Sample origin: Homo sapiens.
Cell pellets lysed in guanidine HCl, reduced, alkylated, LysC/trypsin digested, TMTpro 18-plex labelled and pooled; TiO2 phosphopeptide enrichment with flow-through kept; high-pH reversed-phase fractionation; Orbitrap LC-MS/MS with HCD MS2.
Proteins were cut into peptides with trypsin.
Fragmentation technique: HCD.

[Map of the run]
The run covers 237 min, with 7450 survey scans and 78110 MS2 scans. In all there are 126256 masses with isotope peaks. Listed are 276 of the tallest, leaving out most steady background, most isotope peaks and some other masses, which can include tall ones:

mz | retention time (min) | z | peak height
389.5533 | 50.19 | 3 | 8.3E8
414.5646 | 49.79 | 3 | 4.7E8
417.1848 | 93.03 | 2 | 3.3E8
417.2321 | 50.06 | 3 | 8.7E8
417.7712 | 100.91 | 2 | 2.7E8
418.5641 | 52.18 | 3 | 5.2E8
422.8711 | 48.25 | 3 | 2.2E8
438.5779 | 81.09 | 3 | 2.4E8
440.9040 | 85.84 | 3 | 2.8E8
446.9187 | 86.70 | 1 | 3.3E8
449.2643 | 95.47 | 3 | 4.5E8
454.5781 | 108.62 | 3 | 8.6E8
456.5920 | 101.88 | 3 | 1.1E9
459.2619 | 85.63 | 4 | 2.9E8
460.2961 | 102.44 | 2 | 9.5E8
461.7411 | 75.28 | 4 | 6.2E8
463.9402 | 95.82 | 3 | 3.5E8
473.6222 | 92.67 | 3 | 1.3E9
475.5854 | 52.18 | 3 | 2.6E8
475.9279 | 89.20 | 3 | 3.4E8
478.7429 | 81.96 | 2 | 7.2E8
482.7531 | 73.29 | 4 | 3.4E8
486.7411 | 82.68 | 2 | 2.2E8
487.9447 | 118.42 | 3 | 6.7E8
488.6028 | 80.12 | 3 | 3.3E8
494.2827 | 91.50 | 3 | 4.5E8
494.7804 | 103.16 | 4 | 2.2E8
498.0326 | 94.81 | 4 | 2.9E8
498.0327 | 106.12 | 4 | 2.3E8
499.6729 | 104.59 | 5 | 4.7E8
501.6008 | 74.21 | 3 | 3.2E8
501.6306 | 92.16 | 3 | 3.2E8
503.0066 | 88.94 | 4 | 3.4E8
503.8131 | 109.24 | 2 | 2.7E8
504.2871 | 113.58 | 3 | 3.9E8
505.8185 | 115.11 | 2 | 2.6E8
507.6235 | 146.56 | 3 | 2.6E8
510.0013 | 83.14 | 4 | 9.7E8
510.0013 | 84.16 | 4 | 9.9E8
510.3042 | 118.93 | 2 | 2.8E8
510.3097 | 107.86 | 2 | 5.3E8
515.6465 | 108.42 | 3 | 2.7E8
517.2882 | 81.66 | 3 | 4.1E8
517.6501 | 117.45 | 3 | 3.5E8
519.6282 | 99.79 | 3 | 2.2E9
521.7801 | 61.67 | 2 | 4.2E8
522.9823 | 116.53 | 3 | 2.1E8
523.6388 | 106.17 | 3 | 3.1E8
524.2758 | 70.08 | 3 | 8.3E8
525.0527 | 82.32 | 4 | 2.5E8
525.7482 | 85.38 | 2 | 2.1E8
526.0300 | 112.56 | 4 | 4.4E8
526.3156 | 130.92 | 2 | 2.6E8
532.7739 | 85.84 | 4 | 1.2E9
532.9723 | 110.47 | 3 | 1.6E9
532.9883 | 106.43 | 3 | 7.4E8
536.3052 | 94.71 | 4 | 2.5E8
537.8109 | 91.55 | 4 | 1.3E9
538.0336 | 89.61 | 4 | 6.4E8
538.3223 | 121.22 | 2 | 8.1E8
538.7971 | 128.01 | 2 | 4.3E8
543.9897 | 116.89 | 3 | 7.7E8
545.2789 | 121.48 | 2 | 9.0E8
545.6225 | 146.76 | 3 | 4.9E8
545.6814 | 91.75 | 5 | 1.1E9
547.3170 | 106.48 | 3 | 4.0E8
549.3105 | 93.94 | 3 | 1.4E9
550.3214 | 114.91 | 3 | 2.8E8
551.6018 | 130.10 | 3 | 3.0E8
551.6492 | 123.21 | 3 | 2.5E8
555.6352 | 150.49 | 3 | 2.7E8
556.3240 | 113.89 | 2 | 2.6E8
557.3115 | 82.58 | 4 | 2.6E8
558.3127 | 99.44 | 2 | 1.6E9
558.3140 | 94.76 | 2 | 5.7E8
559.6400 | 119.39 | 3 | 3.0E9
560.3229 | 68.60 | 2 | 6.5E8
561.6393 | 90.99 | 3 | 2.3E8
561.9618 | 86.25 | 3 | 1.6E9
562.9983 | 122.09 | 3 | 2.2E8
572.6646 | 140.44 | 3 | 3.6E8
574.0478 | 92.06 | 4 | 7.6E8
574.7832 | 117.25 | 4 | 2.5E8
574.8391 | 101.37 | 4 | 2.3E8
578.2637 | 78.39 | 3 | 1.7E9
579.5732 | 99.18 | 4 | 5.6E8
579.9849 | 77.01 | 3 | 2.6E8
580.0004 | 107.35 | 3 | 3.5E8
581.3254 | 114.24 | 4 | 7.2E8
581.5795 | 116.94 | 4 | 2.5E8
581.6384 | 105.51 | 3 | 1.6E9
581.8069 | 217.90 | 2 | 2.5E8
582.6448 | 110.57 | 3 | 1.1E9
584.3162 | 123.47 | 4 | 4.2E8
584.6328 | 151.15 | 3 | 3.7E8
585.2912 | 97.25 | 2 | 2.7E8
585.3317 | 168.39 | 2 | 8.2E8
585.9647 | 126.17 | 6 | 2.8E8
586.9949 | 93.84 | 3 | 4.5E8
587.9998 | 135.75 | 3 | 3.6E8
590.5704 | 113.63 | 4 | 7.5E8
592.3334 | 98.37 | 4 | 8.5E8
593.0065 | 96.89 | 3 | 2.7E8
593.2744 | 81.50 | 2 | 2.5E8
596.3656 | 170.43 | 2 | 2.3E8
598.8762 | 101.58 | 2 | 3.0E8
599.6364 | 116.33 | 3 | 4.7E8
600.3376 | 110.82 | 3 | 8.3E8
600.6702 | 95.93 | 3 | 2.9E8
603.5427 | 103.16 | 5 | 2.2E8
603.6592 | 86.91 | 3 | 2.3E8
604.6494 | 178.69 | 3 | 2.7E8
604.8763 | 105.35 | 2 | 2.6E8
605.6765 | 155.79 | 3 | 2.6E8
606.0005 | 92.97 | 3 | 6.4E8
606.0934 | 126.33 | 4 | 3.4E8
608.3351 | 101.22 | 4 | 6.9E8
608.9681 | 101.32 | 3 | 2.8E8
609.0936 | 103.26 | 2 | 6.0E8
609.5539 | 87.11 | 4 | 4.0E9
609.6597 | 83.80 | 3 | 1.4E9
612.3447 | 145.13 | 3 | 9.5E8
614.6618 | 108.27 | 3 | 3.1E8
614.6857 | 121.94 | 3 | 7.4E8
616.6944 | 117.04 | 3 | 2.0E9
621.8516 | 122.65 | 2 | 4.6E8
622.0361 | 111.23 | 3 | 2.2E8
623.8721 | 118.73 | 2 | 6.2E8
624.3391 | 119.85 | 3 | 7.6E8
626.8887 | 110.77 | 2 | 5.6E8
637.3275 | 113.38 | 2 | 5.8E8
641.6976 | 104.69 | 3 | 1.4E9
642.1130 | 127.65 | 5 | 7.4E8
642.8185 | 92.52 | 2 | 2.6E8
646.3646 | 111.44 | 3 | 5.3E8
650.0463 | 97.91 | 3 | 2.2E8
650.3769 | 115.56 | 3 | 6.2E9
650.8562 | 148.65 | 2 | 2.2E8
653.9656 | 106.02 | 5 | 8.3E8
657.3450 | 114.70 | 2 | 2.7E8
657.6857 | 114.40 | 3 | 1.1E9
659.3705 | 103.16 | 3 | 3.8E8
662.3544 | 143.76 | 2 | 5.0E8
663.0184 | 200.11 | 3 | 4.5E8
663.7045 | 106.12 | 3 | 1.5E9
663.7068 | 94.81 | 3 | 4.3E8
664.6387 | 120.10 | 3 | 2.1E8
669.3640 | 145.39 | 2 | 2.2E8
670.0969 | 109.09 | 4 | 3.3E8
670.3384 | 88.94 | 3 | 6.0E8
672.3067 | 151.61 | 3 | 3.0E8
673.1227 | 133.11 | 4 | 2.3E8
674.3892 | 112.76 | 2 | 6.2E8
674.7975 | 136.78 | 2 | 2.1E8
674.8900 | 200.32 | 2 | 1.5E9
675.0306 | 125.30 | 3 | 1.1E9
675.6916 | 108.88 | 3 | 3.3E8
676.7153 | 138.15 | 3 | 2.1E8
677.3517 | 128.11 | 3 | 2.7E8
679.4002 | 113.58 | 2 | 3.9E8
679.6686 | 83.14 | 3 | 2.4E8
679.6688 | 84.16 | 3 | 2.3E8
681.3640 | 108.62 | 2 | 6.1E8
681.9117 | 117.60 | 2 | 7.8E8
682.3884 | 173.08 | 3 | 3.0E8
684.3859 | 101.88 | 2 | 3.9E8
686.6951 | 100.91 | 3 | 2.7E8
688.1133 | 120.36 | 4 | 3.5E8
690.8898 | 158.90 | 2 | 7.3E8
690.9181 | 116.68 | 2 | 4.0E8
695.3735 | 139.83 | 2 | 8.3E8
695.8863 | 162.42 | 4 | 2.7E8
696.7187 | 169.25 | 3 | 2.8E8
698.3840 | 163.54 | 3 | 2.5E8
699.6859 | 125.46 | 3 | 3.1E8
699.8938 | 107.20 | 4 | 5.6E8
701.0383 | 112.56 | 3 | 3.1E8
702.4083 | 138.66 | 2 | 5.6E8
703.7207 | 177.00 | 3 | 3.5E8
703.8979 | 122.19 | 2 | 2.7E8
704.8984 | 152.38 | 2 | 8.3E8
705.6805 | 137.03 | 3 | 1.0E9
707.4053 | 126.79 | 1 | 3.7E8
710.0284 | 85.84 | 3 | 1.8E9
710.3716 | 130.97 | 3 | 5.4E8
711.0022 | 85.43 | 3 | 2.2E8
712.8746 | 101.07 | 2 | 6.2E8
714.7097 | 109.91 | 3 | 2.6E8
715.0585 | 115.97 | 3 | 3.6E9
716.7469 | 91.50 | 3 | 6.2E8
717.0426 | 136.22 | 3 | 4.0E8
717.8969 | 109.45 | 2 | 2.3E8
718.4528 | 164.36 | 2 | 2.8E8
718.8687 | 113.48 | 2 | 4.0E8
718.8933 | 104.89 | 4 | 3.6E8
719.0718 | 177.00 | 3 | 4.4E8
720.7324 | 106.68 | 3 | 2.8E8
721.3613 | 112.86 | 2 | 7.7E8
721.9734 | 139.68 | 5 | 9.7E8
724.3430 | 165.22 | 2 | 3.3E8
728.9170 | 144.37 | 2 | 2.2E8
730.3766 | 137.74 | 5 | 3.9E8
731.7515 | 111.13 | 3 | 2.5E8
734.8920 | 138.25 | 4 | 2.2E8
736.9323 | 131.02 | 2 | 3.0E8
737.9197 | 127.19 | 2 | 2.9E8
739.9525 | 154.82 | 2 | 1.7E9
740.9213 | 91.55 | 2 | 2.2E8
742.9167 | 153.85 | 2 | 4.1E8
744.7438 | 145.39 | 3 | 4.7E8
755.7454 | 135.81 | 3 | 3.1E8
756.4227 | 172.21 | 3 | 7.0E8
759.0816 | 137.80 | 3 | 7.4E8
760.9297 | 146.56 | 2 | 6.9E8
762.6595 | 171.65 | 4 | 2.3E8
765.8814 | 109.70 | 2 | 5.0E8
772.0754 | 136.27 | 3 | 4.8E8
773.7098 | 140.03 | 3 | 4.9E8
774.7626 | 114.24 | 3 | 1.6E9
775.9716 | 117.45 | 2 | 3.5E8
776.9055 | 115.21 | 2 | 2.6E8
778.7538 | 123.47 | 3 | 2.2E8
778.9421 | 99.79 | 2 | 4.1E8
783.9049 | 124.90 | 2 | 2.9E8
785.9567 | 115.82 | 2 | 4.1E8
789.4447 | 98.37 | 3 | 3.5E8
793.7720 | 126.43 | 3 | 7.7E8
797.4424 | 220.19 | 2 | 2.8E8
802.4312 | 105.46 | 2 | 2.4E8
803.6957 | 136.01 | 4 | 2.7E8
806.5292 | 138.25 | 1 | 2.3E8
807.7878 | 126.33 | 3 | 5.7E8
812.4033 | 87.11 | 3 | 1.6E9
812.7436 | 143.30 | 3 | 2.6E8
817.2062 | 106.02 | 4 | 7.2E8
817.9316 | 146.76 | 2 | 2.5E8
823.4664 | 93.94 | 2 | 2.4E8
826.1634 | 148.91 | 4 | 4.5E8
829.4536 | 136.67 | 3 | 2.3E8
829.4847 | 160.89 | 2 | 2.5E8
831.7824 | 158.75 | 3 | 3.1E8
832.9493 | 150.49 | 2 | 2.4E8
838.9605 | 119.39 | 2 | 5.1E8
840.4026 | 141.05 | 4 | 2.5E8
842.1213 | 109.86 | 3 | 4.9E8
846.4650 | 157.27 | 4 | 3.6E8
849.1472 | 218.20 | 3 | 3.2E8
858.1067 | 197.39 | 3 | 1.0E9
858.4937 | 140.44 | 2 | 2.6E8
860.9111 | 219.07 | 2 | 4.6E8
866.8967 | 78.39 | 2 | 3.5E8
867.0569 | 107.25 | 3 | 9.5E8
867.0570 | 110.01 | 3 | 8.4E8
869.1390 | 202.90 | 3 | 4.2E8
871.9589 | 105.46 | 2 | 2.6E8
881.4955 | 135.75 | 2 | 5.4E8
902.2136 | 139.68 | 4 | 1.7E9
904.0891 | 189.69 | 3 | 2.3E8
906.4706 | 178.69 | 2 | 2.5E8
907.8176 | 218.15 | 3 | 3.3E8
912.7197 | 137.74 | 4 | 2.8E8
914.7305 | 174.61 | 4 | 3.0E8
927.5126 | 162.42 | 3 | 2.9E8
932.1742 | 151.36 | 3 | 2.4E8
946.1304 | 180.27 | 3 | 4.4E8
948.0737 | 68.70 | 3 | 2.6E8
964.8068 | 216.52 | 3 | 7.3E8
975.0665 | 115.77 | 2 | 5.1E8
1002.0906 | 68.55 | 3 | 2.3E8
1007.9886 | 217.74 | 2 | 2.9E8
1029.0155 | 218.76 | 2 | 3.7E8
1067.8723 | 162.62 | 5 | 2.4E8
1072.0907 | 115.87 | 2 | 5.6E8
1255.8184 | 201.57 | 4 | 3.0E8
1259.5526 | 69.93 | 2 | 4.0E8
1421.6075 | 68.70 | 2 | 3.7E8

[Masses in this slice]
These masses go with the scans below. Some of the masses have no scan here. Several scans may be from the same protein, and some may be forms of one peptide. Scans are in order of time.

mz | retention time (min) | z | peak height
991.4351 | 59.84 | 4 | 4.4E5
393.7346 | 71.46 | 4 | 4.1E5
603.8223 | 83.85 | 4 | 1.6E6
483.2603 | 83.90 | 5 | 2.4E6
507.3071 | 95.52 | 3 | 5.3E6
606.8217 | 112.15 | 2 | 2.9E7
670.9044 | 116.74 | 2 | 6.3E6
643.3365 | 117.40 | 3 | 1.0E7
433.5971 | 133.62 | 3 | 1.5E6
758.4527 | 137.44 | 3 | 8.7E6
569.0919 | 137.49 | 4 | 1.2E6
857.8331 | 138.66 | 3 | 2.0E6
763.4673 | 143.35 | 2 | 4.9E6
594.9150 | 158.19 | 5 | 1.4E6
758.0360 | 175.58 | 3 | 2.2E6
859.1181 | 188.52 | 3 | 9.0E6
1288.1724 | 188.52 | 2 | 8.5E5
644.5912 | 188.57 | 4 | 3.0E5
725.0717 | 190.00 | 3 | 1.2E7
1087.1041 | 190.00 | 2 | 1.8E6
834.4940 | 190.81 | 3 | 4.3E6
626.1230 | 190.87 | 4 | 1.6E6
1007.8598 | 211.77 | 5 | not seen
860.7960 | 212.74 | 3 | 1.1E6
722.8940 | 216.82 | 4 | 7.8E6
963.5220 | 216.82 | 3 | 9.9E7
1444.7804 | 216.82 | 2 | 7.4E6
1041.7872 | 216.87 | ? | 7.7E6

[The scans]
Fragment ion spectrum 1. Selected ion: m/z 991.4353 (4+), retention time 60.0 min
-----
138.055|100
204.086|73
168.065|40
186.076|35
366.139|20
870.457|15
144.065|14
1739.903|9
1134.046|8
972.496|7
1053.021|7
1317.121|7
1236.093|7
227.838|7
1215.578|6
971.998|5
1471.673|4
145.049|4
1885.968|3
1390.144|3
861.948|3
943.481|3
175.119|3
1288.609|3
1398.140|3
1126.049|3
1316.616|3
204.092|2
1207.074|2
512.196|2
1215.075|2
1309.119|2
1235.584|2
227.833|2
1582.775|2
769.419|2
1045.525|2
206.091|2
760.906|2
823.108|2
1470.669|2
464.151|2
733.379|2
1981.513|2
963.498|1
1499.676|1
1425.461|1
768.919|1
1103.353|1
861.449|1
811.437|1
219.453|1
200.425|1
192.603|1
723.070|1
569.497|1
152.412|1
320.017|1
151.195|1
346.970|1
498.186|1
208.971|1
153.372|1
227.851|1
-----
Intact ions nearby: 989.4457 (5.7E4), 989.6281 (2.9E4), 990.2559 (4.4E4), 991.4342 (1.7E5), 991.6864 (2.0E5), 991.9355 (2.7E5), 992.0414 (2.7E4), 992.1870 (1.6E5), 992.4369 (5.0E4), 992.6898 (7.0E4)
Top candidate: no confident match

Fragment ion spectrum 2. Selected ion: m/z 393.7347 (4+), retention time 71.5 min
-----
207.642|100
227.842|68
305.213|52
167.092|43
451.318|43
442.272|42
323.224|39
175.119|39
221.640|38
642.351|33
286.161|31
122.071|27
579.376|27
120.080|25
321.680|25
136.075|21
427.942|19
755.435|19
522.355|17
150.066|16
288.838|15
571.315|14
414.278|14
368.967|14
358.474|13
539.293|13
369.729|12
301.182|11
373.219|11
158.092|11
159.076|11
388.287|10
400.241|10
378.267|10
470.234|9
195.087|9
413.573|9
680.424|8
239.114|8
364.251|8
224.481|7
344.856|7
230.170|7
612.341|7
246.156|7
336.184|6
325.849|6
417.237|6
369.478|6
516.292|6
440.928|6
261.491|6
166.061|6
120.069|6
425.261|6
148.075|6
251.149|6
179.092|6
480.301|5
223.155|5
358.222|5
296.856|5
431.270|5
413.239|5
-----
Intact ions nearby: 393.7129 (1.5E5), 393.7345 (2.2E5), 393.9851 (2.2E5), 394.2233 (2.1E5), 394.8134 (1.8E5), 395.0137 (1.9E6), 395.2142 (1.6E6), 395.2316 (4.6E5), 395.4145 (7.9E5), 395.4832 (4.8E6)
Top candidate: [+304.2071]-HEAIHTGAK[+304.2071]
Assignment confidence: very high, 99%
Other candidates: none
Source protein: Myc-associated zinc finger protein (MAZ, P56270)
Peak labels:
- 305.213: tag ion
- 451.318: y1
- 442.272: b1
- 221.640: b1++
- 642.351: b3
- 286.161: b2++
- 579.376: y3
- 321.680: b3++
- 755.435: b4
- 522.355: y2
- 571.315: b2
- 414.278: a1
- 400.241: y5-H2O++
- 680.424: y4

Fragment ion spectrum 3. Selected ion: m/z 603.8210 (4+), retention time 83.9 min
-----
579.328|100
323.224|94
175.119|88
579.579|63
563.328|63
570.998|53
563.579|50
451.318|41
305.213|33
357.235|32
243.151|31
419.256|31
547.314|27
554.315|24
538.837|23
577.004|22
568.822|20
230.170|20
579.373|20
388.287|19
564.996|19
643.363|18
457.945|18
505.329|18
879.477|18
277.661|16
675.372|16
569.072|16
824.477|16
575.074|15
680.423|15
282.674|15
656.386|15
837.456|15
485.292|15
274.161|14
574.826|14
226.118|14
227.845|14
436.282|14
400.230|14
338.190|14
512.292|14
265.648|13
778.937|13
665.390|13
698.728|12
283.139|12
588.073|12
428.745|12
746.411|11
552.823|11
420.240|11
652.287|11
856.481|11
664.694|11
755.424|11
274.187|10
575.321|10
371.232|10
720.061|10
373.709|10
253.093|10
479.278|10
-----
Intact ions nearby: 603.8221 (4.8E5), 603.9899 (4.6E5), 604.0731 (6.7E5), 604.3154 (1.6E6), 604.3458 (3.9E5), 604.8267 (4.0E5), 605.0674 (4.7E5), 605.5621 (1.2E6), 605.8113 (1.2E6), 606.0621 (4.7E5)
Top candidate: [+304.2071]-LSVHDM[+15.9949]K[+304.2071]PLDS[+79.9663]PGRR
Assignment confidence: very high, 99%
Other candidates: none
Source protein: Thyroid receptor-interacting protein 11 (TRIP11, Q15643)
Peak labels:
- 579.328: parent-H3PO4++++
- 175.119: y1
- 579.579: parent-H3PO4++++ isotope
- 305.213: tag ion
- 243.151: y4++
- 554.315: y5-H3PO4
- 505.329: b2
- 879.477: y8-H3PO4
- 277.661: y5-H3PO4++
- 485.292: y4
- 428.745: b5++
- 652.287: y5
- 856.481: b5
- 371.232: b4++
- 479.278: b7+++

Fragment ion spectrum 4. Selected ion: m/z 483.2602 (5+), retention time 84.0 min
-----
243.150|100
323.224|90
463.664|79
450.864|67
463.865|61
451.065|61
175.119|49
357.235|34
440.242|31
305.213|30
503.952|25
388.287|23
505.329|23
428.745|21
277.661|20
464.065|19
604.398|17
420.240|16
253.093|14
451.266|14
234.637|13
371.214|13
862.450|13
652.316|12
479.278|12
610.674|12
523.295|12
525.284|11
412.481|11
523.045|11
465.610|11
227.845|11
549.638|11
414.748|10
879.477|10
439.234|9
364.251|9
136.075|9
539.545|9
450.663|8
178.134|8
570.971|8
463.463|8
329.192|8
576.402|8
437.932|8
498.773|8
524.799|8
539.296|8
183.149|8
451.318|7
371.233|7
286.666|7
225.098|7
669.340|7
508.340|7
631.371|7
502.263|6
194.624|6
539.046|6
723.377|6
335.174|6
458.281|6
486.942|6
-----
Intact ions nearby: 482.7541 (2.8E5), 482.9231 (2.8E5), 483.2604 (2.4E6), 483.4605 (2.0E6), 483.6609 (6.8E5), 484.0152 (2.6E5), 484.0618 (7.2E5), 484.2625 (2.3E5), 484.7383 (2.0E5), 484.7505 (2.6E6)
The same neutral mass as scan 3, at another charge and at about the same time. Shared peaks include that scan's b2, b4++, b5++, b7+++, y1 and y4++.
Top candidate: [+304.2071]-LSVHDM[+15.9949]K[+304.2071]PLDS[+79.9663]PGRR
Assignment confidence: very high, 99%
Other candidates: none
Source protein: Thyroid receptor-interacting protein 11 (TRIP11, Q15643)
Peak labels:
- 243.150: y4++
- 463.664: parent-H3PO4^5
- 463.865: parent-H3PO4^5 isotope
- 175.119: y1
- 440.242: y8-H3PO4++
- 305.213: tag ion
- 505.329: b2
- 428.745: b5++
- 277.661: y5-H3PO4++
- 464.065: parent-H3PO4^5 2nd isotope
- 604.398: b3
- 234.637: y4-NH3++
- 371.214: y3-NH3
- 479.278: b7+++
- 879.477: y8-H3PO4
- 576.402: a3
- 371.233: b4++
- 669.340: y6-H3PO4
- 502.263: b6++
- 194.624: y3++
- 335.174: y6-H3PO4++

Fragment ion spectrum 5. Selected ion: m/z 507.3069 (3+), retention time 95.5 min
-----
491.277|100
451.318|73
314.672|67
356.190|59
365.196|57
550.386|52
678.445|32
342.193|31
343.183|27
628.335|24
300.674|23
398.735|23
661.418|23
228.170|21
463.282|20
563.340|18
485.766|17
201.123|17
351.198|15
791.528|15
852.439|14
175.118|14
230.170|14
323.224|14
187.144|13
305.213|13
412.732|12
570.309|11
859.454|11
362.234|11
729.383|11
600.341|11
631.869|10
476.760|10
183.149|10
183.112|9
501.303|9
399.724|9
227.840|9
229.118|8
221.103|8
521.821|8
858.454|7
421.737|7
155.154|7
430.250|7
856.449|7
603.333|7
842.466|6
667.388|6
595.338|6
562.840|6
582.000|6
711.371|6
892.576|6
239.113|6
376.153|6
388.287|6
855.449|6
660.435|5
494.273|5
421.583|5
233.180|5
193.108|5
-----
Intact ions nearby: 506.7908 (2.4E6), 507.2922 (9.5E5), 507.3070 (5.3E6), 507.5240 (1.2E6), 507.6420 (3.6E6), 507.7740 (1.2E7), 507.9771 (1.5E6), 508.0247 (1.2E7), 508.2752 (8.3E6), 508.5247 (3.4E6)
Top candidate: [+304.2071]-GEHTLQVK[+304.2071]
Assignment confidence: very high, 99%
Other candidates: none
Source protein: Structural maintenance of chromosomes flexible hinge domain-containing protein 1 (SMCHD1, A6NHR9)
Peak labels:
- 491.277: b2
- 451.318: y1
- 314.672: b3++
- 356.190: b4-H2O++
- 365.196: b4++
- 550.386: y2
- 678.445: y3
- 628.335: b3
- 661.418: y3-NH3
- 463.282: a2
- 485.766: b6++
- 791.528: y4
- 305.213: tag ion
- 412.732: b5-H2O++
- 362.234: b1
- 729.383: b4
- 600.341: a3
- 476.760: b6-H2O++
- 501.303: parent-H2O+++
- 221.103: int. HT-H2O
- 421.737: b5++
- 842.466: b5
- 711.371: b4-H2O
- 892.576: y5
- 239.113: int. HT
- 660.435: y3-H2O

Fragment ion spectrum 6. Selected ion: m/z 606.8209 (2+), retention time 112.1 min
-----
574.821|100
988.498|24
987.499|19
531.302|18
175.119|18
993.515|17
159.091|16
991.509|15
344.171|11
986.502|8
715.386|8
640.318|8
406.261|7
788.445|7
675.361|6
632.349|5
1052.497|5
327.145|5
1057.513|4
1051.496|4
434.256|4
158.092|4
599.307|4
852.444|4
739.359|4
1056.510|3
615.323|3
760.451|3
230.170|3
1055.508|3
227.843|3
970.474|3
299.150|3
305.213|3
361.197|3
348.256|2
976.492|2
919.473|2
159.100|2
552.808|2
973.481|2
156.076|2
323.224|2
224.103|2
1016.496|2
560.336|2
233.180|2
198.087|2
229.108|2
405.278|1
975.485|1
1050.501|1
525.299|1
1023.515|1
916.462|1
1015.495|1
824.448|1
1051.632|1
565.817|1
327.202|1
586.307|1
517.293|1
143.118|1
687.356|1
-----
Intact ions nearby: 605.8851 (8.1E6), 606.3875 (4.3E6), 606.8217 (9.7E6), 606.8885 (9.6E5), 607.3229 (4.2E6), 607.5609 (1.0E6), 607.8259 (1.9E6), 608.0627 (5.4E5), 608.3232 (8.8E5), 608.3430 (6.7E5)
Top candidate: [+304.2071]-EM[+15.9949]TGIWR
Assignment confidence: moderate, 65%
Other candidates: [+304.2071]-EM[+15.9949]TGLWR - very low, 35%
Leucine and isoleucine cannot be told apart here.
Source protein: Chloride intracellular channel protein 4 (CLIC4, Q9Y696) (or a close relative)
Peak labels (first sequence):
- 574.821: parent-CH4SO++
- 531.302: y4
- 175.119: y1
- 159.091: imm(W)
- 344.171: y2-NH3
- 715.386: y6-CH4SO
- 406.261: a1
- 788.445: b5-CH4SO
- 675.361: b4-CH4SO
- 632.349: y5
- 434.256: b1
- 158.092: y1-NH3
- 852.444: b5
- 739.359: b4
- 615.323: y5-NH3
- 305.213: tag ion
- 361.197: y2
- 824.448: a5
- 517.293: b2-CH4SO

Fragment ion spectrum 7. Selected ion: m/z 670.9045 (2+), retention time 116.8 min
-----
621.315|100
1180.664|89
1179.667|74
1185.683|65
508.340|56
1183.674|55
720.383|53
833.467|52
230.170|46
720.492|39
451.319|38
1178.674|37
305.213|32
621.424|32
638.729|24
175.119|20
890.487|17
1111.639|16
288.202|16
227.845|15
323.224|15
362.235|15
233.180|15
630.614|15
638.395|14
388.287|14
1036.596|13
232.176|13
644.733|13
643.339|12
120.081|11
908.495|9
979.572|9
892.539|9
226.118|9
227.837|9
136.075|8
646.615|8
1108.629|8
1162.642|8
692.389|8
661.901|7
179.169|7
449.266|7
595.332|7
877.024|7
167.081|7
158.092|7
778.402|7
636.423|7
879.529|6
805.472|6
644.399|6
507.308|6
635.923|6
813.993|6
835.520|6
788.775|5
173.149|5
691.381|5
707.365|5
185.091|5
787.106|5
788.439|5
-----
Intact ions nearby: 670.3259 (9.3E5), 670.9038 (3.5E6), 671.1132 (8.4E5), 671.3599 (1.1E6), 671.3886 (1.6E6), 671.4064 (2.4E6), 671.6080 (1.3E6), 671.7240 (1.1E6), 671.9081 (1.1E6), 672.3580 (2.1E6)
Top candidate: [+304.2071]-GSGDVLGK[+304.2071]
Assignment confidence: very high, 99%
Other candidates: none
Source protein: Structural maintenance of chromosomes flexible hinge domain-containing protein 1 (SMCHD1, A6NHR9)
Peak labels:
- 621.315: b4
- 508.340: y2
- 720.383: b5
- 833.467: b6
- 720.492: y4
- 451.319: y1
- 305.213: tag ion
- 621.424: y3
- 890.487: b7
- 362.235: b1
- 979.572: y7
- 892.539: y6
- 692.389: a5
- 661.901: parent-H2O++
- 449.266: b2
- 805.472: a6
- 835.520: y5

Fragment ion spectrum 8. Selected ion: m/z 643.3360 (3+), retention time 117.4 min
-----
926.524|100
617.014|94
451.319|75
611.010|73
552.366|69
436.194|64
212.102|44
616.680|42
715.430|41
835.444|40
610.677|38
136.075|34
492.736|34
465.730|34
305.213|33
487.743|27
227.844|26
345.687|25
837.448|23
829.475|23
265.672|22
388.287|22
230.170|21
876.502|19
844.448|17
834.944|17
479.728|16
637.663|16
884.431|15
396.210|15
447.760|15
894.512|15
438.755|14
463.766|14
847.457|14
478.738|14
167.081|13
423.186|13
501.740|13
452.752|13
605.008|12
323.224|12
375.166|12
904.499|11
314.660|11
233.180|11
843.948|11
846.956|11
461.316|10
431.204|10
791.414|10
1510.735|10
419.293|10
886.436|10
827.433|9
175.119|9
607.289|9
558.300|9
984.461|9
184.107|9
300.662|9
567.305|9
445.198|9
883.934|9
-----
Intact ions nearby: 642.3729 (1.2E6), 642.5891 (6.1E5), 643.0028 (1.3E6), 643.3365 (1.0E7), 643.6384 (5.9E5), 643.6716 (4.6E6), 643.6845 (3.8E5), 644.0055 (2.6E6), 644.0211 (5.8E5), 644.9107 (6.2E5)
Top candidate: [+304.2071]-RS[+79.9663]C[+57.0215]TLPNYTK[+304.2071]
Assignment confidence: very high, 99%
Other candidates: none
Source protein: Structural maintenance of chromosomes flexible hinge domain-containing protein 1 (SMCHD1, A6NHR9)
Peak labels:
- 926.524: y5
- 451.319: y1
- 611.010: parent-H3PO4+++ isotope
- 552.366: y2
- 436.194: b4-H2O++
- 212.102: int. PN
- 715.430: y3
- 610.677: parent-H3PO4+++
- 136.075: imm(Y)
- 492.736: b5-H2O++
- 305.213: tag ion
- 345.687: b3-H3PO4++
- 829.475: y4
- 265.672: b2-H3PO4++
- 637.663: parent-NH3+++
- 396.210: b4-H3PO4++
- 463.766: y5++
- 501.740: b5++
- 452.752: b5-H3PO4++
- 375.166: int. C[+57.0215]TL
- 904.499: b5-H3PO4
- 314.660: b2++
- 461.316: b1
- 791.414: b4-H3PO4
- 607.289: b7++
- 558.300: b7-H3PO4++
- 984.461: b5-H2O
- 184.107: int. PN-CO
- 445.198: b4++

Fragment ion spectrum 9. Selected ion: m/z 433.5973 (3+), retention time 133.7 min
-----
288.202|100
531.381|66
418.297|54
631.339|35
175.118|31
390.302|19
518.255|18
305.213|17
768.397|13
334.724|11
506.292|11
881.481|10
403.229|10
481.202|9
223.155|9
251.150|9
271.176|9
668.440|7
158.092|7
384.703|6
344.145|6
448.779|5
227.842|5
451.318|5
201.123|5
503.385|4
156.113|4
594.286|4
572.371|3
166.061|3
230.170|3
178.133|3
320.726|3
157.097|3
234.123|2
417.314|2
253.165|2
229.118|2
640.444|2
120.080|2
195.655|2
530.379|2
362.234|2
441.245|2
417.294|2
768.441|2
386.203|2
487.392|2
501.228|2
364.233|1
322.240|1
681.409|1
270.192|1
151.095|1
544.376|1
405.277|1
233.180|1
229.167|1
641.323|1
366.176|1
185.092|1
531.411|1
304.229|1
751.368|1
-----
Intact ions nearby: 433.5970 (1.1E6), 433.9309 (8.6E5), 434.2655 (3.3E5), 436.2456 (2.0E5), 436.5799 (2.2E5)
Top candidate: [+304.2071]-ILHIDDIR
Assignment confidence: very high, 99%
Other candidates: none
Source protein: Protein DBF4 homolog A (DBF4, Q9UBU7)
Peak labels:
- 288.202: y2
- 531.381: b2
- 418.297: b1
- 631.339: y5
- 175.118: y1
- 390.302: a1
- 518.255: y4
- 305.213: tag ion
- 768.397: y6
- 334.724: b3++
- 506.292: b6++
- 881.481: y7
- 403.229: y3
- 481.202: int. HIDD
- 223.155: int. LH-CO
- 251.150: int. LH
- 271.176: y2-NH3
- 668.440: b3
- 158.092: y1-NH3
- 384.703: y6++
- 344.145: int. IDD
- 448.779: b5++
- 201.123: int. ID-CO
- 503.385: a2
- 229.118: int. ID
- 640.444: a3
- 441.245: y7++
- 386.203: y3-NH3
- 501.228: y4-NH3
- 364.233: int. LHI
- 270.192: y2-H2O
- 366.176: int. HID
- 751.368: y6-NH3

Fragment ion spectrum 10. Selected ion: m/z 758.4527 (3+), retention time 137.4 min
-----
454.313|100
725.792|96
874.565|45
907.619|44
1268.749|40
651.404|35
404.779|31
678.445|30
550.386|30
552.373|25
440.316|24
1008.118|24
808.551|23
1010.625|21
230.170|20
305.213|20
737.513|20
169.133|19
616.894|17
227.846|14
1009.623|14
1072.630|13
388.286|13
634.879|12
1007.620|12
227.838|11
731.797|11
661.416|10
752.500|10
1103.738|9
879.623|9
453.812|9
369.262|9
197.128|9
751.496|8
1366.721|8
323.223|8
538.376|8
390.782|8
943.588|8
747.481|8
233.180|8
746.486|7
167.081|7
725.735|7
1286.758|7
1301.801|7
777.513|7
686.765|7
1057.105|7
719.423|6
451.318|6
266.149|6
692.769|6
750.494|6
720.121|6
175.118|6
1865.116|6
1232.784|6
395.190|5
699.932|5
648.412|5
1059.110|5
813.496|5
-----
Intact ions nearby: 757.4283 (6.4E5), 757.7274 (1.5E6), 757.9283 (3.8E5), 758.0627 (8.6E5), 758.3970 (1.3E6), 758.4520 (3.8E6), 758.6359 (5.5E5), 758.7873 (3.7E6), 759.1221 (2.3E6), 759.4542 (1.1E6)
Top candidate: [+304.2071]-K[+304.2071]AVPVES[+79.9663]PVQK[+304.2071]V
Assignment confidence: very high, 99%
Other candidates: none
Source protein: Adenosine 3'-phospho 5'-phosphosulfate transporter 1 (SLC35B2, Q8TB61)
Peak labels:
- 454.313: b3++
- 725.792: parent-H3PO4+++
- 874.565: y5
- 907.619: b3
- 1268.749: y9-H3PO4
- 651.404: b7-H3PO4++
- 404.779: b2++
- 678.445: y3
- 550.386: y2
- 552.373: b5++
- 808.551: b2
- 305.213: tag ion
- 737.513: b1
- 169.133: int. VP-CO
- 616.894: b6++
- 1072.630: y7-H3PO4
- 634.879: y9-H3PO4++
- 661.416: y3-NH3
- 1103.738: b5
- 879.623: a3
- 369.262: b1++
- 197.128: int. VP
- 1366.721: y9
- 943.588: y6-H3PO4
- 1301.801: b7-H3PO4
- 777.513: y4
- 1232.784: b6
- 699.932: b8-H3PO4++
- 813.496: b10-H3PO4++

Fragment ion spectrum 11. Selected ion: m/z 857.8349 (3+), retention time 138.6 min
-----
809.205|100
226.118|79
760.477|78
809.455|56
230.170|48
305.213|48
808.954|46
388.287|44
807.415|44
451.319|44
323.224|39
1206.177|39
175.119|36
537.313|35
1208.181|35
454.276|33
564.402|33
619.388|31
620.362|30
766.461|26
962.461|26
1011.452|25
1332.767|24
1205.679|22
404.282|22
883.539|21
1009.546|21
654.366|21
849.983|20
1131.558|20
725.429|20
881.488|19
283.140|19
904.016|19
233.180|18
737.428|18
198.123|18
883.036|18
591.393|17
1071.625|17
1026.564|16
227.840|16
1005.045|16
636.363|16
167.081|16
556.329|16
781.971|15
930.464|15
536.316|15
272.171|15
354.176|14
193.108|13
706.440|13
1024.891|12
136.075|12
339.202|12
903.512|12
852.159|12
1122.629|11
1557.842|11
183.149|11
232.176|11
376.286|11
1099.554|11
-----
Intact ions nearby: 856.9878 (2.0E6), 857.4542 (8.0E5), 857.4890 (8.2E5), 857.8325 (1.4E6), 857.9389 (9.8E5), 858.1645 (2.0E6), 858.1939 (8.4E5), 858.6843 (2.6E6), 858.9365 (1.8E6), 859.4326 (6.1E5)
Top candidate: [+304.2071]-VSNSDK[+304.2071]PLIQDSDLK[+304.2071]
Assignment confidence: very high, 99%
Other candidates: none
Source protein: Little elongation complex subunit 2 (ICE2, Q659A1)
Peak labels:
- 305.213: tag ion
- 807.415: b5
- 451.319: y1
- 564.402: y2
- 620.362: b6++
- 766.461: y4
- 1332.767: y9
- 404.282: b1
- 883.539: y10++ isotope
- 1009.546: y6
- 725.429: b8++
- 881.488: y5
- 904.016: b11++ isotope
- 883.036: y10++
- 781.971: b9++
- 903.512: b11++
- 852.159: parent-NH3+++
- 1122.629: y7
- 376.286: a1

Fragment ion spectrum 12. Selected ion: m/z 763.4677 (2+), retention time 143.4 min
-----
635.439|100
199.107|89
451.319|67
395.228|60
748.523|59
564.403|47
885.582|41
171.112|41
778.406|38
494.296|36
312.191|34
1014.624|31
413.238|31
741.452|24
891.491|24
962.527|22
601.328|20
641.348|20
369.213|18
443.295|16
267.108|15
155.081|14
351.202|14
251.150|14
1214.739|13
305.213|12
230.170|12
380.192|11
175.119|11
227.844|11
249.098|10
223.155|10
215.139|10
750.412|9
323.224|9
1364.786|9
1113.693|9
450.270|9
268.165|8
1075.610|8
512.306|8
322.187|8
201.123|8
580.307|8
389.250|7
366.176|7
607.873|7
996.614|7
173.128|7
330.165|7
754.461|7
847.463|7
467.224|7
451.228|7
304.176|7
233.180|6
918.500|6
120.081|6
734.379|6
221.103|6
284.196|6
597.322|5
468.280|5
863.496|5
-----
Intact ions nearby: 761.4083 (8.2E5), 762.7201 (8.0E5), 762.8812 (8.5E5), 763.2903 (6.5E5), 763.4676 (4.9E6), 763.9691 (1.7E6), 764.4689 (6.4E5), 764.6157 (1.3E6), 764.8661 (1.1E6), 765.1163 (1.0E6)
Top candidate: [+304.2071]-DQVMLALK[+304.2071]
Assignment confidence: low, 45%
Other candidates: none of these - low, 55%
Source protein: Thyroid receptor-interacting protein 11 (TRIP11, Q15643), if the peptide is right
Peak labels:
- 635.439: y3
- 451.319: y1
- 748.523: y4
- 564.403: y2
- 778.406: b4
- 891.491: b5
- 962.527: b6
- 305.213: tag ion
- 750.412: a4
- 1075.610: b7
- 754.461: parent-H2O++
- 863.496: a5

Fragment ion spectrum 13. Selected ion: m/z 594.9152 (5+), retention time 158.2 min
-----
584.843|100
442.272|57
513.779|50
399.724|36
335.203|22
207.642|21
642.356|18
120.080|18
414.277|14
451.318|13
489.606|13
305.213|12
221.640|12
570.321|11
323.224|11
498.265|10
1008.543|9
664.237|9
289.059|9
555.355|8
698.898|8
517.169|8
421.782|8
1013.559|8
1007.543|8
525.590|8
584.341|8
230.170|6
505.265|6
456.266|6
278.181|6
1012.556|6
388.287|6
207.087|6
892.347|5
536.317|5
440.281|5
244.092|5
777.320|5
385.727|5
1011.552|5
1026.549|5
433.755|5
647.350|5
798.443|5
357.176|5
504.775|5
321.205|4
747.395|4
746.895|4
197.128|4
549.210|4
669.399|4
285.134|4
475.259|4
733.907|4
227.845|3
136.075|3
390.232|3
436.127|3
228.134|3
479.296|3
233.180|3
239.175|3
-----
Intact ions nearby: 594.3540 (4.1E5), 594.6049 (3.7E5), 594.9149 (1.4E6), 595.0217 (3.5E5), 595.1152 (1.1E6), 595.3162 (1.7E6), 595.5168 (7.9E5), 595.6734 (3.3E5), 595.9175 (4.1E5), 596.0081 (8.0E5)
Top candidate: unassigned

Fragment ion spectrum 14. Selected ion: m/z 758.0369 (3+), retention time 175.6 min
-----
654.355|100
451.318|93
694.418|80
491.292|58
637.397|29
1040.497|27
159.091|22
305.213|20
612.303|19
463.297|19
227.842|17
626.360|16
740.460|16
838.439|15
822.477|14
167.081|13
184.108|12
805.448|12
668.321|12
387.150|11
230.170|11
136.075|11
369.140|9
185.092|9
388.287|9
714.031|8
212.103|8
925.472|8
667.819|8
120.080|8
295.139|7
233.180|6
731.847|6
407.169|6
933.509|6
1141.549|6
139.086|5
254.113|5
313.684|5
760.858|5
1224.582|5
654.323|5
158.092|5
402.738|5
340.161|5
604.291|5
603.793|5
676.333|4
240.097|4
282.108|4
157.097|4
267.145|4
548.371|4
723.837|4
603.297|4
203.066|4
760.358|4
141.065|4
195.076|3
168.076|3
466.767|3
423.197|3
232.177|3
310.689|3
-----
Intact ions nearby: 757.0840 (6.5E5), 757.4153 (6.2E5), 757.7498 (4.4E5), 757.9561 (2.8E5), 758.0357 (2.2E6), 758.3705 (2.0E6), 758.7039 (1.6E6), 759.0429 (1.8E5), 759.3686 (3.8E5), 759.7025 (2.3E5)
Top candidate: [+304.2071]-WYPSSDTT[+79.9663]QQGWK[+304.2071]
Assignment confidence: high, 85%
Other candidates: [+304.2071]-WYPSSDT[+79.9663]TQQGWK[+304.2071] - very low, 15%
These differ only in where the modification sits.
Source protein: RNA-binding protein with multiple splicing 2 (RBPMS2, Q6ZRY4)
Peak labels (first sequence):
- 654.355: b2
- 451.318: y1
- 694.418: y3
- 491.292: b1
- 637.397: y2
- 1040.497: b6
- 159.091: imm(W)
- 305.213: tag ion
- 463.297: a1
- 626.360: a2
- 838.439: b4
- 822.477: y4
- 167.081: int. PS-H2O
- 805.448: y4-NH3
- 387.150: int. PSSD
- 136.075: imm(Y)
- 185.092: int. PS
- 925.472: b5
- 933.509: y5-NH3
- 1141.549: b7
- 1224.582: b8-H3PO4
- 157.097: int. PS-CO
- 203.066: int. SD
- 310.689: y2-NH3++

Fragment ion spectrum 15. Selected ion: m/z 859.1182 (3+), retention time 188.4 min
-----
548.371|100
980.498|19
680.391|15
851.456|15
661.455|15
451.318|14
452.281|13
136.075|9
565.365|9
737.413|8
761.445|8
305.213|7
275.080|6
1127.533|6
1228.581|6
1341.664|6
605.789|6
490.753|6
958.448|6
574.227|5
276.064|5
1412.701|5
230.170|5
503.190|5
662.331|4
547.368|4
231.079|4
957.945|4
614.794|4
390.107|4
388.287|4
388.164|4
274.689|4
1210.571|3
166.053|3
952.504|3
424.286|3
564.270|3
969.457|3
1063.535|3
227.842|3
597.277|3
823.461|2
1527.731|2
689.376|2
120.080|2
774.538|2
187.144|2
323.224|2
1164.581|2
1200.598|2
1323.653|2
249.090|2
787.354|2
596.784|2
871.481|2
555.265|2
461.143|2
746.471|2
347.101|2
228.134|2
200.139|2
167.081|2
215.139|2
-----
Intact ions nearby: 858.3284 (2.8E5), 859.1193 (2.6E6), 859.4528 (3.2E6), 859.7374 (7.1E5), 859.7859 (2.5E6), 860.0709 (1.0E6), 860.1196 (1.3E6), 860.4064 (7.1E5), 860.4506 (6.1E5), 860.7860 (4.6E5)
Top candidate: [+304.2071]-FLDGNEM[+15.9949]TLADC[+57.0215]NLLPK[+304.2071]
Assignment confidence: very high, 99%
Other candidates: none
Source protein: Chloride intracellular channel protein 4 (CLIC4, Q9Y696)
Peak labels:
- 548.371: y2
- 980.498: b6
- 680.391: b3
- 851.456: b5
- 661.455: y3
- 451.318: y1
- 452.281: b1
- 565.365: b2
- 737.413: b4
- 305.213: tag ion
- 275.080: int. C[+57.0215]N
- 1127.533: b7
- 1228.581: b8
- 1341.664: b9
- 276.064: int. DC[+57.0215]
- 1412.701: b10
- 503.190: int. DC[+57.0215]NL
- 231.079: int. M[+15.9949]T-H2O
- 390.107: int. DC[+57.0215]N
- 388.164: int. C[+57.0215]NL
- 274.689: y2++
- 1210.571: b8-H2O
- 952.504: a6
- 424.286: a1
- 1063.535: b7-CH4SO
- 823.461: a5
- 1527.731: b11
- 120.080: imm(F)
- 774.538: y4
- 187.144: int. TL-CO
- 1164.581: b8-CH4SO
- 1323.653: b9-H2O
- 249.090: int. M[+15.9949]T
- 461.143: int. ADC[+57.0215]N
- 347.101: int. ADC[+57.0215]
- 228.134: int. NL
- 200.139: int. NL-CO
- 215.139: int. TL

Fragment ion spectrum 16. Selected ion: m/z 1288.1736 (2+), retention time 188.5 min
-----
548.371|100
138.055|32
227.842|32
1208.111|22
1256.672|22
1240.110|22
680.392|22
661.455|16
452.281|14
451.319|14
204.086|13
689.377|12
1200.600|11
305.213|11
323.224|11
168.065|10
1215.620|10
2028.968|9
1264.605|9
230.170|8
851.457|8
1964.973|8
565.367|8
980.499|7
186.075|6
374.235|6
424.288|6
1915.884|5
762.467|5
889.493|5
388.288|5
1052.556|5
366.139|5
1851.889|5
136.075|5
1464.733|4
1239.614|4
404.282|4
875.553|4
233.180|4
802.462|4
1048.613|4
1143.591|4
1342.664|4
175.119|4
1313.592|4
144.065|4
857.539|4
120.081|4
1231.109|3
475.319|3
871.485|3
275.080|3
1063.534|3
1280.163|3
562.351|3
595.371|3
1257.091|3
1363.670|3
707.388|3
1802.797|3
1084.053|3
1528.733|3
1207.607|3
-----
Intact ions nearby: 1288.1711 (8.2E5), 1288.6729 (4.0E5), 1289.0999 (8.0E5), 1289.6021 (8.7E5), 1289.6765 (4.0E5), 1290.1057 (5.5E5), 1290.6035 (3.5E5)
Same neutral mass as scan 15, in a different charge state and at about the same time. The peaks in common include scan 15's b1, b2, b3, b5, b6, y1, y2 and y3.
Top candidate: [+304.2071]-FLDGNEM[+15.9949]TLADC[+57.0215]NLLPK[+304.2071]
Assignment confidence: very high, 99%
Other candidates: none
Source protein: Chloride intracellular channel protein 4 (CLIC4, Q9Y696)
Peak labels:
- 548.371: y2
- 680.392: b3
- 661.455: y3
- 452.281: b1
- 451.319: y1
- 305.213: tag ion
- 851.457: b5
- 565.367: b2
- 980.499: b6
- 424.288: a1
- 1048.613: y6
- 120.081: imm(F)
- 1063.534: b7-CH4SO

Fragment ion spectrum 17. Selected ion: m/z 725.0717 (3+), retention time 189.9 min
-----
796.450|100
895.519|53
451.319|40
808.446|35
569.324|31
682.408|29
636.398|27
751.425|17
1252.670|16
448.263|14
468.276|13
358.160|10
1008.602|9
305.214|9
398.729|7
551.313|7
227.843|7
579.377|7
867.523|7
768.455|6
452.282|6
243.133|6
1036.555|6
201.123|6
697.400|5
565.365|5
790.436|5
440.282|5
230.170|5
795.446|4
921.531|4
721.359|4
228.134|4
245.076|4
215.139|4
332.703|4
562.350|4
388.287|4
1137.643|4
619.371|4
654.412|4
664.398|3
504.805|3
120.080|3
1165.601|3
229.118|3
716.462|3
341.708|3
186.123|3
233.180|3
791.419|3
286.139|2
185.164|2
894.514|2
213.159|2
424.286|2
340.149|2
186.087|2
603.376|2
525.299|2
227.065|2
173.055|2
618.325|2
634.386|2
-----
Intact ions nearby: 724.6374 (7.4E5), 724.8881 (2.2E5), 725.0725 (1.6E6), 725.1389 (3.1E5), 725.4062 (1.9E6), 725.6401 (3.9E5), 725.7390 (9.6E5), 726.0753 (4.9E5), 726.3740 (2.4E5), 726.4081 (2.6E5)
Top candidate: [+304.2071]-YTLNVLEDLGDGQK[+304.2071]
Assignment confidence: very high, 99%
Other candidates: none
Source protein: Plastin-3 (PLS3, P13797)
Peak labels:
- 796.450: b4
- 895.519: b5
- 451.319: y1
- 808.446: y5
- 569.324: b2
- 682.408: b3
- 636.398: y3
- 751.425: y4
- 1252.670: b8
- 468.276: b1
- 358.160: int. LED
- 1008.602: b6
- 305.214: tag ion
- 551.313: b2-H2O
- 579.377: y2
- 867.523: a5
- 768.455: a4
- 243.133: int. LE
- 1036.555: y7
- 201.123: int. DL-CO
- 790.436: y5-H2O
- 440.282: a1
- 921.531: y6
- 228.134: int. LN
- 245.076: int. ED
- 215.139: int. TL
- 562.350: y2-NH3
- 1137.643: b7
- 619.371: y3-NH3
- 654.412: a3
- 664.398: b3-H2O
- 1165.601: y8
- 229.118: int. DL
- 791.419: y5-NH3
- 286.139: int. DLG
- 185.164: int. VL-CO
- 213.159: int. VL
- 340.149: int. LED-H2O
- 186.087: int. GQ
- 227.065: int. ED-H2O
- 173.055: int. GD

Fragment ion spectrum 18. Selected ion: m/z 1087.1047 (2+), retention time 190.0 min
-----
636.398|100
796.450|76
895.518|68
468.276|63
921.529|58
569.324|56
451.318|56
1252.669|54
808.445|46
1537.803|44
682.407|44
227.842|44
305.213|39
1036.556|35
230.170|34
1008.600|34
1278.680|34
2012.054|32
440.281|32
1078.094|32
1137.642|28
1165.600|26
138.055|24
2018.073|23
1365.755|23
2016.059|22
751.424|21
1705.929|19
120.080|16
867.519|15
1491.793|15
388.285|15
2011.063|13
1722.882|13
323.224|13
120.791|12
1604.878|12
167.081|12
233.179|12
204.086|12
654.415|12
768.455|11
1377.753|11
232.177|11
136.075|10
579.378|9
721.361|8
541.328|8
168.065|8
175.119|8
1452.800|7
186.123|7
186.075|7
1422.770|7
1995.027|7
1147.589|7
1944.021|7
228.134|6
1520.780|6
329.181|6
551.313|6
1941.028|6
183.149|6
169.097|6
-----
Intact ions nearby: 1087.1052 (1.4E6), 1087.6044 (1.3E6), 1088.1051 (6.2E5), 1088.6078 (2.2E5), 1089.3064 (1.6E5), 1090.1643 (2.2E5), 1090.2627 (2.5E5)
The same neutral mass as scan 17, at another charge and at about the same time. The peaks in common include that scan's y1, y2, y3, y4, y5, y6, y7 and y8.
Top candidate: [+304.2071]-YTLNVLEDLGDGQK[+304.2071]
Assignment confidence: very high, 99%
Other candidates: none
Source protein: Plastin-3 (PLS3, P13797)
Peak labels:
- 636.398: y3
- 796.450: b4
- 895.518: b5
- 468.276: b1
- 921.529: y6
- 569.324: b2
- 451.318: y1
- 1252.669: b8
- 808.445: y5
- 1537.803: b11
- 682.407: b3
- 305.213: tag ion
- 1036.556: y7
- 1008.600: b6
- 1278.680: y9
- 440.281: a1
- 1078.094: parent-H2O++
- 1137.642: b7
- 1165.600: y8
- 1365.755: b9
- 751.424: y4
- 1705.929: y13
- 867.519: a5
- 1491.793: y11
- 1722.882: b13
- 1604.878: y12
- 654.415: a3
- 768.455: a4
- 1377.753: y10
- 136.075: imm(Y)
- 579.378: y2
- 541.328: a2
- 1422.770: b10
- 1147.589: y8-H2O
- 228.134: int. LN
- 1520.780: b11-NH3
- 329.181: int. TLN
- 551.313: b2-H2O

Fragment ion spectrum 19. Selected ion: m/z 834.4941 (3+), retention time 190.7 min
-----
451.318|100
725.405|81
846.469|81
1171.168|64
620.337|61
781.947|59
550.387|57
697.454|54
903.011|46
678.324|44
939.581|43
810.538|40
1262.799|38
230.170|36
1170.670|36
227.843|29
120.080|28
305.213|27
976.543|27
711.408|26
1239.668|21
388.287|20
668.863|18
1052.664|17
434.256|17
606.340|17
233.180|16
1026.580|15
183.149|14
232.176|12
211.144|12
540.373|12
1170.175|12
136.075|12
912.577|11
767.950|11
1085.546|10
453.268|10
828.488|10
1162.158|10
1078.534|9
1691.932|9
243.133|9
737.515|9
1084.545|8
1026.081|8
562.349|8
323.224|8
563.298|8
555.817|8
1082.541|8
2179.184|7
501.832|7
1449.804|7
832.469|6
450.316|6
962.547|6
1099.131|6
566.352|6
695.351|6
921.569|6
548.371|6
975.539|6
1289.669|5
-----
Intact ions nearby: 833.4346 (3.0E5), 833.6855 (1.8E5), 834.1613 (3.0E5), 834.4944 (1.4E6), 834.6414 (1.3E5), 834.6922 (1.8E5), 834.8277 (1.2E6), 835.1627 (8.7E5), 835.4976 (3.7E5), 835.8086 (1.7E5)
Top candidate: [+304.2071]-EEDK[+304.2071]EPLIELFVK[+304.2071]
Assignment confidence: very high, 99%
Other candidates: none
Source protein: Chloride intracellular channel protein 4 (CLIC4, Q9Y696)
Peak labels:
- 451.318: y1
- 725.405: b7++
- 846.469: b9++
- 620.337: b5++
- 781.947: b8++
- 550.387: y2
- 697.454: y3
- 903.011: b10++
- 678.324: b3
- 939.581: y5
- 810.538: y4
- 1262.799: y8
- 120.080: imm(F)
- 305.213: tag ion
- 976.543: b11++
- 1239.668: b5
- 668.863: b6++
- 1052.664: y6
- 434.256: b1
- 1026.580: b12++ isotope
- 183.149: int. PL-CO
- 211.144: int. PL
- 912.577: y10++
- 453.268: int. EPLI
- 828.488: parent-H2O+++
- 1691.932: b9
- 243.133: int. IE
- 1026.081: b12++
- 562.349: int. K[+304.2071]E
- 563.298: b2
- 555.817: b4++
- 1449.804: b7
- 566.352: int. PLIEL
- 921.569: y5-H2O

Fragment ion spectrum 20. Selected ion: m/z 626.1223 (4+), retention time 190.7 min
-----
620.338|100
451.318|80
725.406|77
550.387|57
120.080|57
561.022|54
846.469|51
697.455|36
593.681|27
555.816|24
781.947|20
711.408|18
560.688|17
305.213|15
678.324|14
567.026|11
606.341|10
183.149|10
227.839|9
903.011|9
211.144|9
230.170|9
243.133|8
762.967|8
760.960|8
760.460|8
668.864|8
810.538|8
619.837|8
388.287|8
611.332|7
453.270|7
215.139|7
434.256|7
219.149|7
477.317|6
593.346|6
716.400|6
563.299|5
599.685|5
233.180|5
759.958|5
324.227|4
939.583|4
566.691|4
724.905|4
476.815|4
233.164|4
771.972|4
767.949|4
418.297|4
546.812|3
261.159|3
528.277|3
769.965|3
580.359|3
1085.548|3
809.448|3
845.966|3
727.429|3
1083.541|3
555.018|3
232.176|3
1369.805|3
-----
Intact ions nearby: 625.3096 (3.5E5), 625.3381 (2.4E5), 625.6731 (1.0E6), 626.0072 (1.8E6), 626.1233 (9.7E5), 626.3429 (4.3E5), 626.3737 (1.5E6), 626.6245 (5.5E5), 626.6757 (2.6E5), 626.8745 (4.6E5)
Same neutral mass as scan 19, in a different charge state and at about the same time. Recurring here: that scan's b8++, b9++, b10++, y1, y2, y3, y4 and y5.
Top candidate: [+304.2071]-EEDK[+304.2071]EPLIELFVK[+304.2071]
Assignment confidence: very high, 99%
Other candidates: none
Source protein: Chloride intracellular channel protein 4 (CLIC4, Q9Y696)
Peak labels:
- 620.338: b5++
- 451.318: y1
- 725.406: b7++
- 550.387: y2
- 120.080: imm(F)
- 846.469: b9++
- 697.455: y3
- 555.816: b4++
- 781.947: b8++
- 305.213: tag ion
- 678.324: b3
- 183.149: int. PL-CO
- 903.011: b10++
- 211.144: int. PL
- 243.133: int. IE
- 668.864: b6++
- 810.538: y4
- 611.332: b5-H2O++
- 453.270: int. EPLI
- 215.139: int. IE-CO
- 434.256: b1
- 716.400: b7-H2O++
- 563.299: b2
- 324.227: int. PLI
- 939.583: y5
- 233.164: int. LF-CO
- 546.812: b4-H2O++
- 261.159: int. LF

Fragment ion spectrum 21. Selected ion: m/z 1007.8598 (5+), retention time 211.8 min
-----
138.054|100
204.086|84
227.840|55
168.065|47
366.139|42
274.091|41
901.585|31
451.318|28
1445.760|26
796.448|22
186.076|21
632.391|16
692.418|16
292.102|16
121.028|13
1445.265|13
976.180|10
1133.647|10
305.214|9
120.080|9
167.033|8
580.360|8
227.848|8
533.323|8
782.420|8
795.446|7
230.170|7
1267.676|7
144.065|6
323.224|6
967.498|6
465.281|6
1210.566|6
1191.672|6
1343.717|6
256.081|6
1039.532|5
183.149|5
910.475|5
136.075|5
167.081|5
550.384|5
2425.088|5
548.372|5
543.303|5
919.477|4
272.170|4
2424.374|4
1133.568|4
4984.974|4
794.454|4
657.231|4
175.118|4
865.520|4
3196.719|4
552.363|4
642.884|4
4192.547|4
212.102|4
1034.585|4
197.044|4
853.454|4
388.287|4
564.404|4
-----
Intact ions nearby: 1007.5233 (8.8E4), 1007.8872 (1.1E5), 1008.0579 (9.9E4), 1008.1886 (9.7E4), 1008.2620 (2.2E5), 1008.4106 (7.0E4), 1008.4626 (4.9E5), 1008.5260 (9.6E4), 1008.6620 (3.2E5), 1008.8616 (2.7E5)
Top candidate: none found

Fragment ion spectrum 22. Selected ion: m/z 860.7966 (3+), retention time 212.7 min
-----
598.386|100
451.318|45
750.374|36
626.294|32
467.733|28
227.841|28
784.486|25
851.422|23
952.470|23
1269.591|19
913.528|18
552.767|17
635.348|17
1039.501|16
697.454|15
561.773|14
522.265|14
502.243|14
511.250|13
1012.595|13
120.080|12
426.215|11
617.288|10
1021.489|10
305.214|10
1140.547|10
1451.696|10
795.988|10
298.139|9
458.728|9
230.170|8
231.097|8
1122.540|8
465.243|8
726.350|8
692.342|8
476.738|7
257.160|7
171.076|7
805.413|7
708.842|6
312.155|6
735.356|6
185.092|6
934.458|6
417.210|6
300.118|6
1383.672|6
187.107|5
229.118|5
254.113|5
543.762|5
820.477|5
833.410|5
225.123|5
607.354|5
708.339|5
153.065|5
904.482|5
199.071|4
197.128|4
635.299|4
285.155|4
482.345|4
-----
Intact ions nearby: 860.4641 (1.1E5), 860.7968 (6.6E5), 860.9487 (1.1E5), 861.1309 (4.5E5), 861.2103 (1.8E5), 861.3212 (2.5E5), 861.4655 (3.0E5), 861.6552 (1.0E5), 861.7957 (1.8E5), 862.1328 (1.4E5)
Top candidate: [+304.2071]-C[+57.0215]GLDTTSTELSVVESVFK[+304.2071]
Assignment confidence: very high, 99%
Other candidates: none
Source protein: Eukaryotic translation initiation factor 6 (EIF6, P56537)
Peak labels:
- 598.386: y2
- 451.318: y1
- 750.374: b4
- 784.486: y4
- 851.422: b5
- 952.470: b6
- 1269.591: b9
- 913.528: y5
- 635.348: b3
- 1039.501: b7
- 697.454: y3
- 522.265: b2
- 1012.595: y6
- 120.080: imm(F)
- 1021.489: b7-H2O
- 305.214: tag ion
- 1140.547: b8
- 1451.696: b11-H2O
- 231.097: int. TE
- 1122.540: b8-H2O
- 465.243: b1
- 934.458: b6-H2O
- 187.107: int. SV
- 229.118: int. LD
- 833.410: b5-H2O
- 607.354: a3

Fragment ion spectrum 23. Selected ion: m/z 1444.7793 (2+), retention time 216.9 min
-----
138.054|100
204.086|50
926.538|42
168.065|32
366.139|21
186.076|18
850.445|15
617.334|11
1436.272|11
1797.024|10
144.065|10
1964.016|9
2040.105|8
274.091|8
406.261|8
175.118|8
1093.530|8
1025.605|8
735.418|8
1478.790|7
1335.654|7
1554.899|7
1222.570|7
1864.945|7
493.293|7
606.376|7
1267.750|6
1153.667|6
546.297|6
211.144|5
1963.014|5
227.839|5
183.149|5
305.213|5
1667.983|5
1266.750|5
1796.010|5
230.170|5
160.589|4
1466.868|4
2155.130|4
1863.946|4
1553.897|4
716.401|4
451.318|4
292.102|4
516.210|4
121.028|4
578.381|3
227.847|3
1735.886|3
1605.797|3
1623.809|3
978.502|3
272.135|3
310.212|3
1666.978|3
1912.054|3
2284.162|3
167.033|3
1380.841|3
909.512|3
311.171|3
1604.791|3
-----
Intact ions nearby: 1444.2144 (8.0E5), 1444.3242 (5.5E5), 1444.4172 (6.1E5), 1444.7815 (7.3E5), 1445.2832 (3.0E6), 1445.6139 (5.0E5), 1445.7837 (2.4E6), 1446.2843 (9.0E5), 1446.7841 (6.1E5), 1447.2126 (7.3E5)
Top candidate: [+304.2071]-TSIEDQDELSSLLQVPLVAGTVNR
Assignment confidence: very high, 99%
Other candidates: none
Source protein: Eukaryotic translation initiation factor 6 (EIF6, P56537)
Peak labels:
- 926.538: y9
- 850.445: b5
- 617.334: y6
- 1436.272: parent-NH3++
- 1964.016: b15 isotope
- 406.261: b1
- 175.118: y1
- 1093.530: b7
- 1025.605: y10
- 735.418: b4
- 1335.654: b9
- 1554.899: y15 isotope
- 1222.570: b8
- 1864.945: b14 isotope
- 493.293: b2
- 606.376: b3
- 1267.750: y12 isotope
- 1153.667: y11
- 546.297: y5
- 1963.014: b15
- 305.213: tag ion
- 1667.983: y16 isotope
- 1266.750: y12
- 1796.010: y17
- 1466.868: y14
- 2155.130: b17-H2O
- 1863.946: b14
- 1553.897: y15
- 716.401: y7
- 578.381: a3
- 1735.886: b13
- 1605.797: b12-H2O isotope
- 978.502: b6
- 272.135: y2-NH3
- 310.212: int. VPL
- 1666.978: y16
- 909.512: y9-NH3
- 1604.791: b12-H2O

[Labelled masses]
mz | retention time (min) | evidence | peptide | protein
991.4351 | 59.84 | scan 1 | unknown | -
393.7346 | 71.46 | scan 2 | [+304.2071]-HEAIHTGAK[+304.2071] | MAZ
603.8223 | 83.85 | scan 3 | [+304.2071]-LSVHDM[+15.9949]K[+304.2071]PLDS[+79.9663]PGRR | TRIP11
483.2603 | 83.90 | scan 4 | [+304.2071]-LSVHDM[+15.9949]K[+304.2071]PLDS[+79.9663]PGRR | TRIP11
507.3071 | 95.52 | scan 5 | [+304.2071]-GEHTLQVK[+304.2071] | SMCHD1
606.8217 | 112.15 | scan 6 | [+304.2071]-EM[+15.9949]TGIWR (I or L uncertain) | CLIC4 (or a close relative)
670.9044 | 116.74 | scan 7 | [+304.2071]-GSGDVLGK[+304.2071] | SMCHD1
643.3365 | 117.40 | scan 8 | [+304.2071]-RS[+79.9663]C[+57.0215]TLPNYTK[+304.2071] | SMCHD1
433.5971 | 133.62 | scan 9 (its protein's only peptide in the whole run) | [+304.2071]-ILHIDDIR | DBF4 (rests on one peptide)
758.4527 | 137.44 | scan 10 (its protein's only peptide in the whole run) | [+304.2071]-K[+304.2071]AVPVES[+79.9663]PVQK[+304.2071]V | SLC35B2 (rests on one peptide)
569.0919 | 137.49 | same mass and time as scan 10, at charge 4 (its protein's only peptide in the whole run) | [+304.2071]-K[+304.2071]AVPVES[+79.9663]PVQK[+304.2071]V | SLC35B2 (rests on one peptide)
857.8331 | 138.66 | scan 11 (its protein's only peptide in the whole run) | [+304.2071]-VSNSDK[+304.2071]PLIQDSDLK[+304.2071] | ICE2 (rests on one peptide)
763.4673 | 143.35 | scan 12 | [+304.2071]-DQVMLALK[+304.2071] (only a guess) | TRIP11, if the peptide is right
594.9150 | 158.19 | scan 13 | unknown | -
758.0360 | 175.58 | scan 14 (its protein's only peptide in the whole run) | [+304.2071]-WYPSSDTT[+79.9663]QQGWK[+304.2071] (site uncertain) | RBPMS2 (rests on one peptide)
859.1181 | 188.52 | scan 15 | [+304.2071]-FLDGNEM[+15.9949]TLADC[+57.0215]NLLPK[+304.2071] | CLIC4
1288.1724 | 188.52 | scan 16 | [+304.2071]-FLDGNEM[+15.9949]TLADC[+57.0215]NLLPK[+304.2071] | CLIC4
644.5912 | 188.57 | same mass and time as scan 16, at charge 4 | [+304.2071]-FLDGNEM[+15.9949]TLADC[+57.0215]NLLPK[+304.2071] | CLIC4
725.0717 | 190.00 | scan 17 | [+304.2071]-YTLNVLEDLGDGQK[+304.2071] | PLS3
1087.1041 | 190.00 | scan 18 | [+304.2071]-YTLNVLEDLGDGQK[+304.2071] | PLS3
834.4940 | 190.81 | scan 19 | [+304.2071]-EEDK[+304.2071]EPLIELFVK[+304.2071] | CLIC4
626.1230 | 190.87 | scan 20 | [+304.2071]-EEDK[+304.2071]EPLIELFVK[+304.2071] | CLIC4
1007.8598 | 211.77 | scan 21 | unknown | -
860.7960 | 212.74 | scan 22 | [+304.2071]-C[+57.0215]GLDTTSTELSVVESVFK[+304.2071] | EIF6
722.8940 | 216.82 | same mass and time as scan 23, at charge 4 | [+304.2071]-TSIEDQDELSSLLQVPLVAGTVNR | EIF6
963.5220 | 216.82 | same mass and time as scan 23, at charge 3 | [+304.2071]-TSIEDQDELSSLLQVPLVAGTVNR | EIF6
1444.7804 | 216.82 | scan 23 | [+304.2071]-TSIEDQDELSSLLQVPLVAGTVNR | EIF6
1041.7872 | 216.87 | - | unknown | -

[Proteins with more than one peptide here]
- Scans 5, 7 and 8: 3 peptides of Structural maintenance of chromosomes flexible hinge domain-containing protein 1 (SMCHD1, A6NHR9). These scans cover residues 1337-1344 and 1708-1725 of its 2005 residues.
- Scans 6, 15, 16, 19 and 20: 3 peptides of Chloride intracellular channel protein 4 (CLIC4, Q9Y696). These scans cover residues 12-24, 178-194 and 213-219 of its 253 residues. 1 of the peptides could also come from a close relative.
- Scans 22 and 23: 2 peptides of Eukaryotic translation initiation factor 6 (EIF6, P56537). These scans cover residues 165-188 and 206-223 of its 245 residues.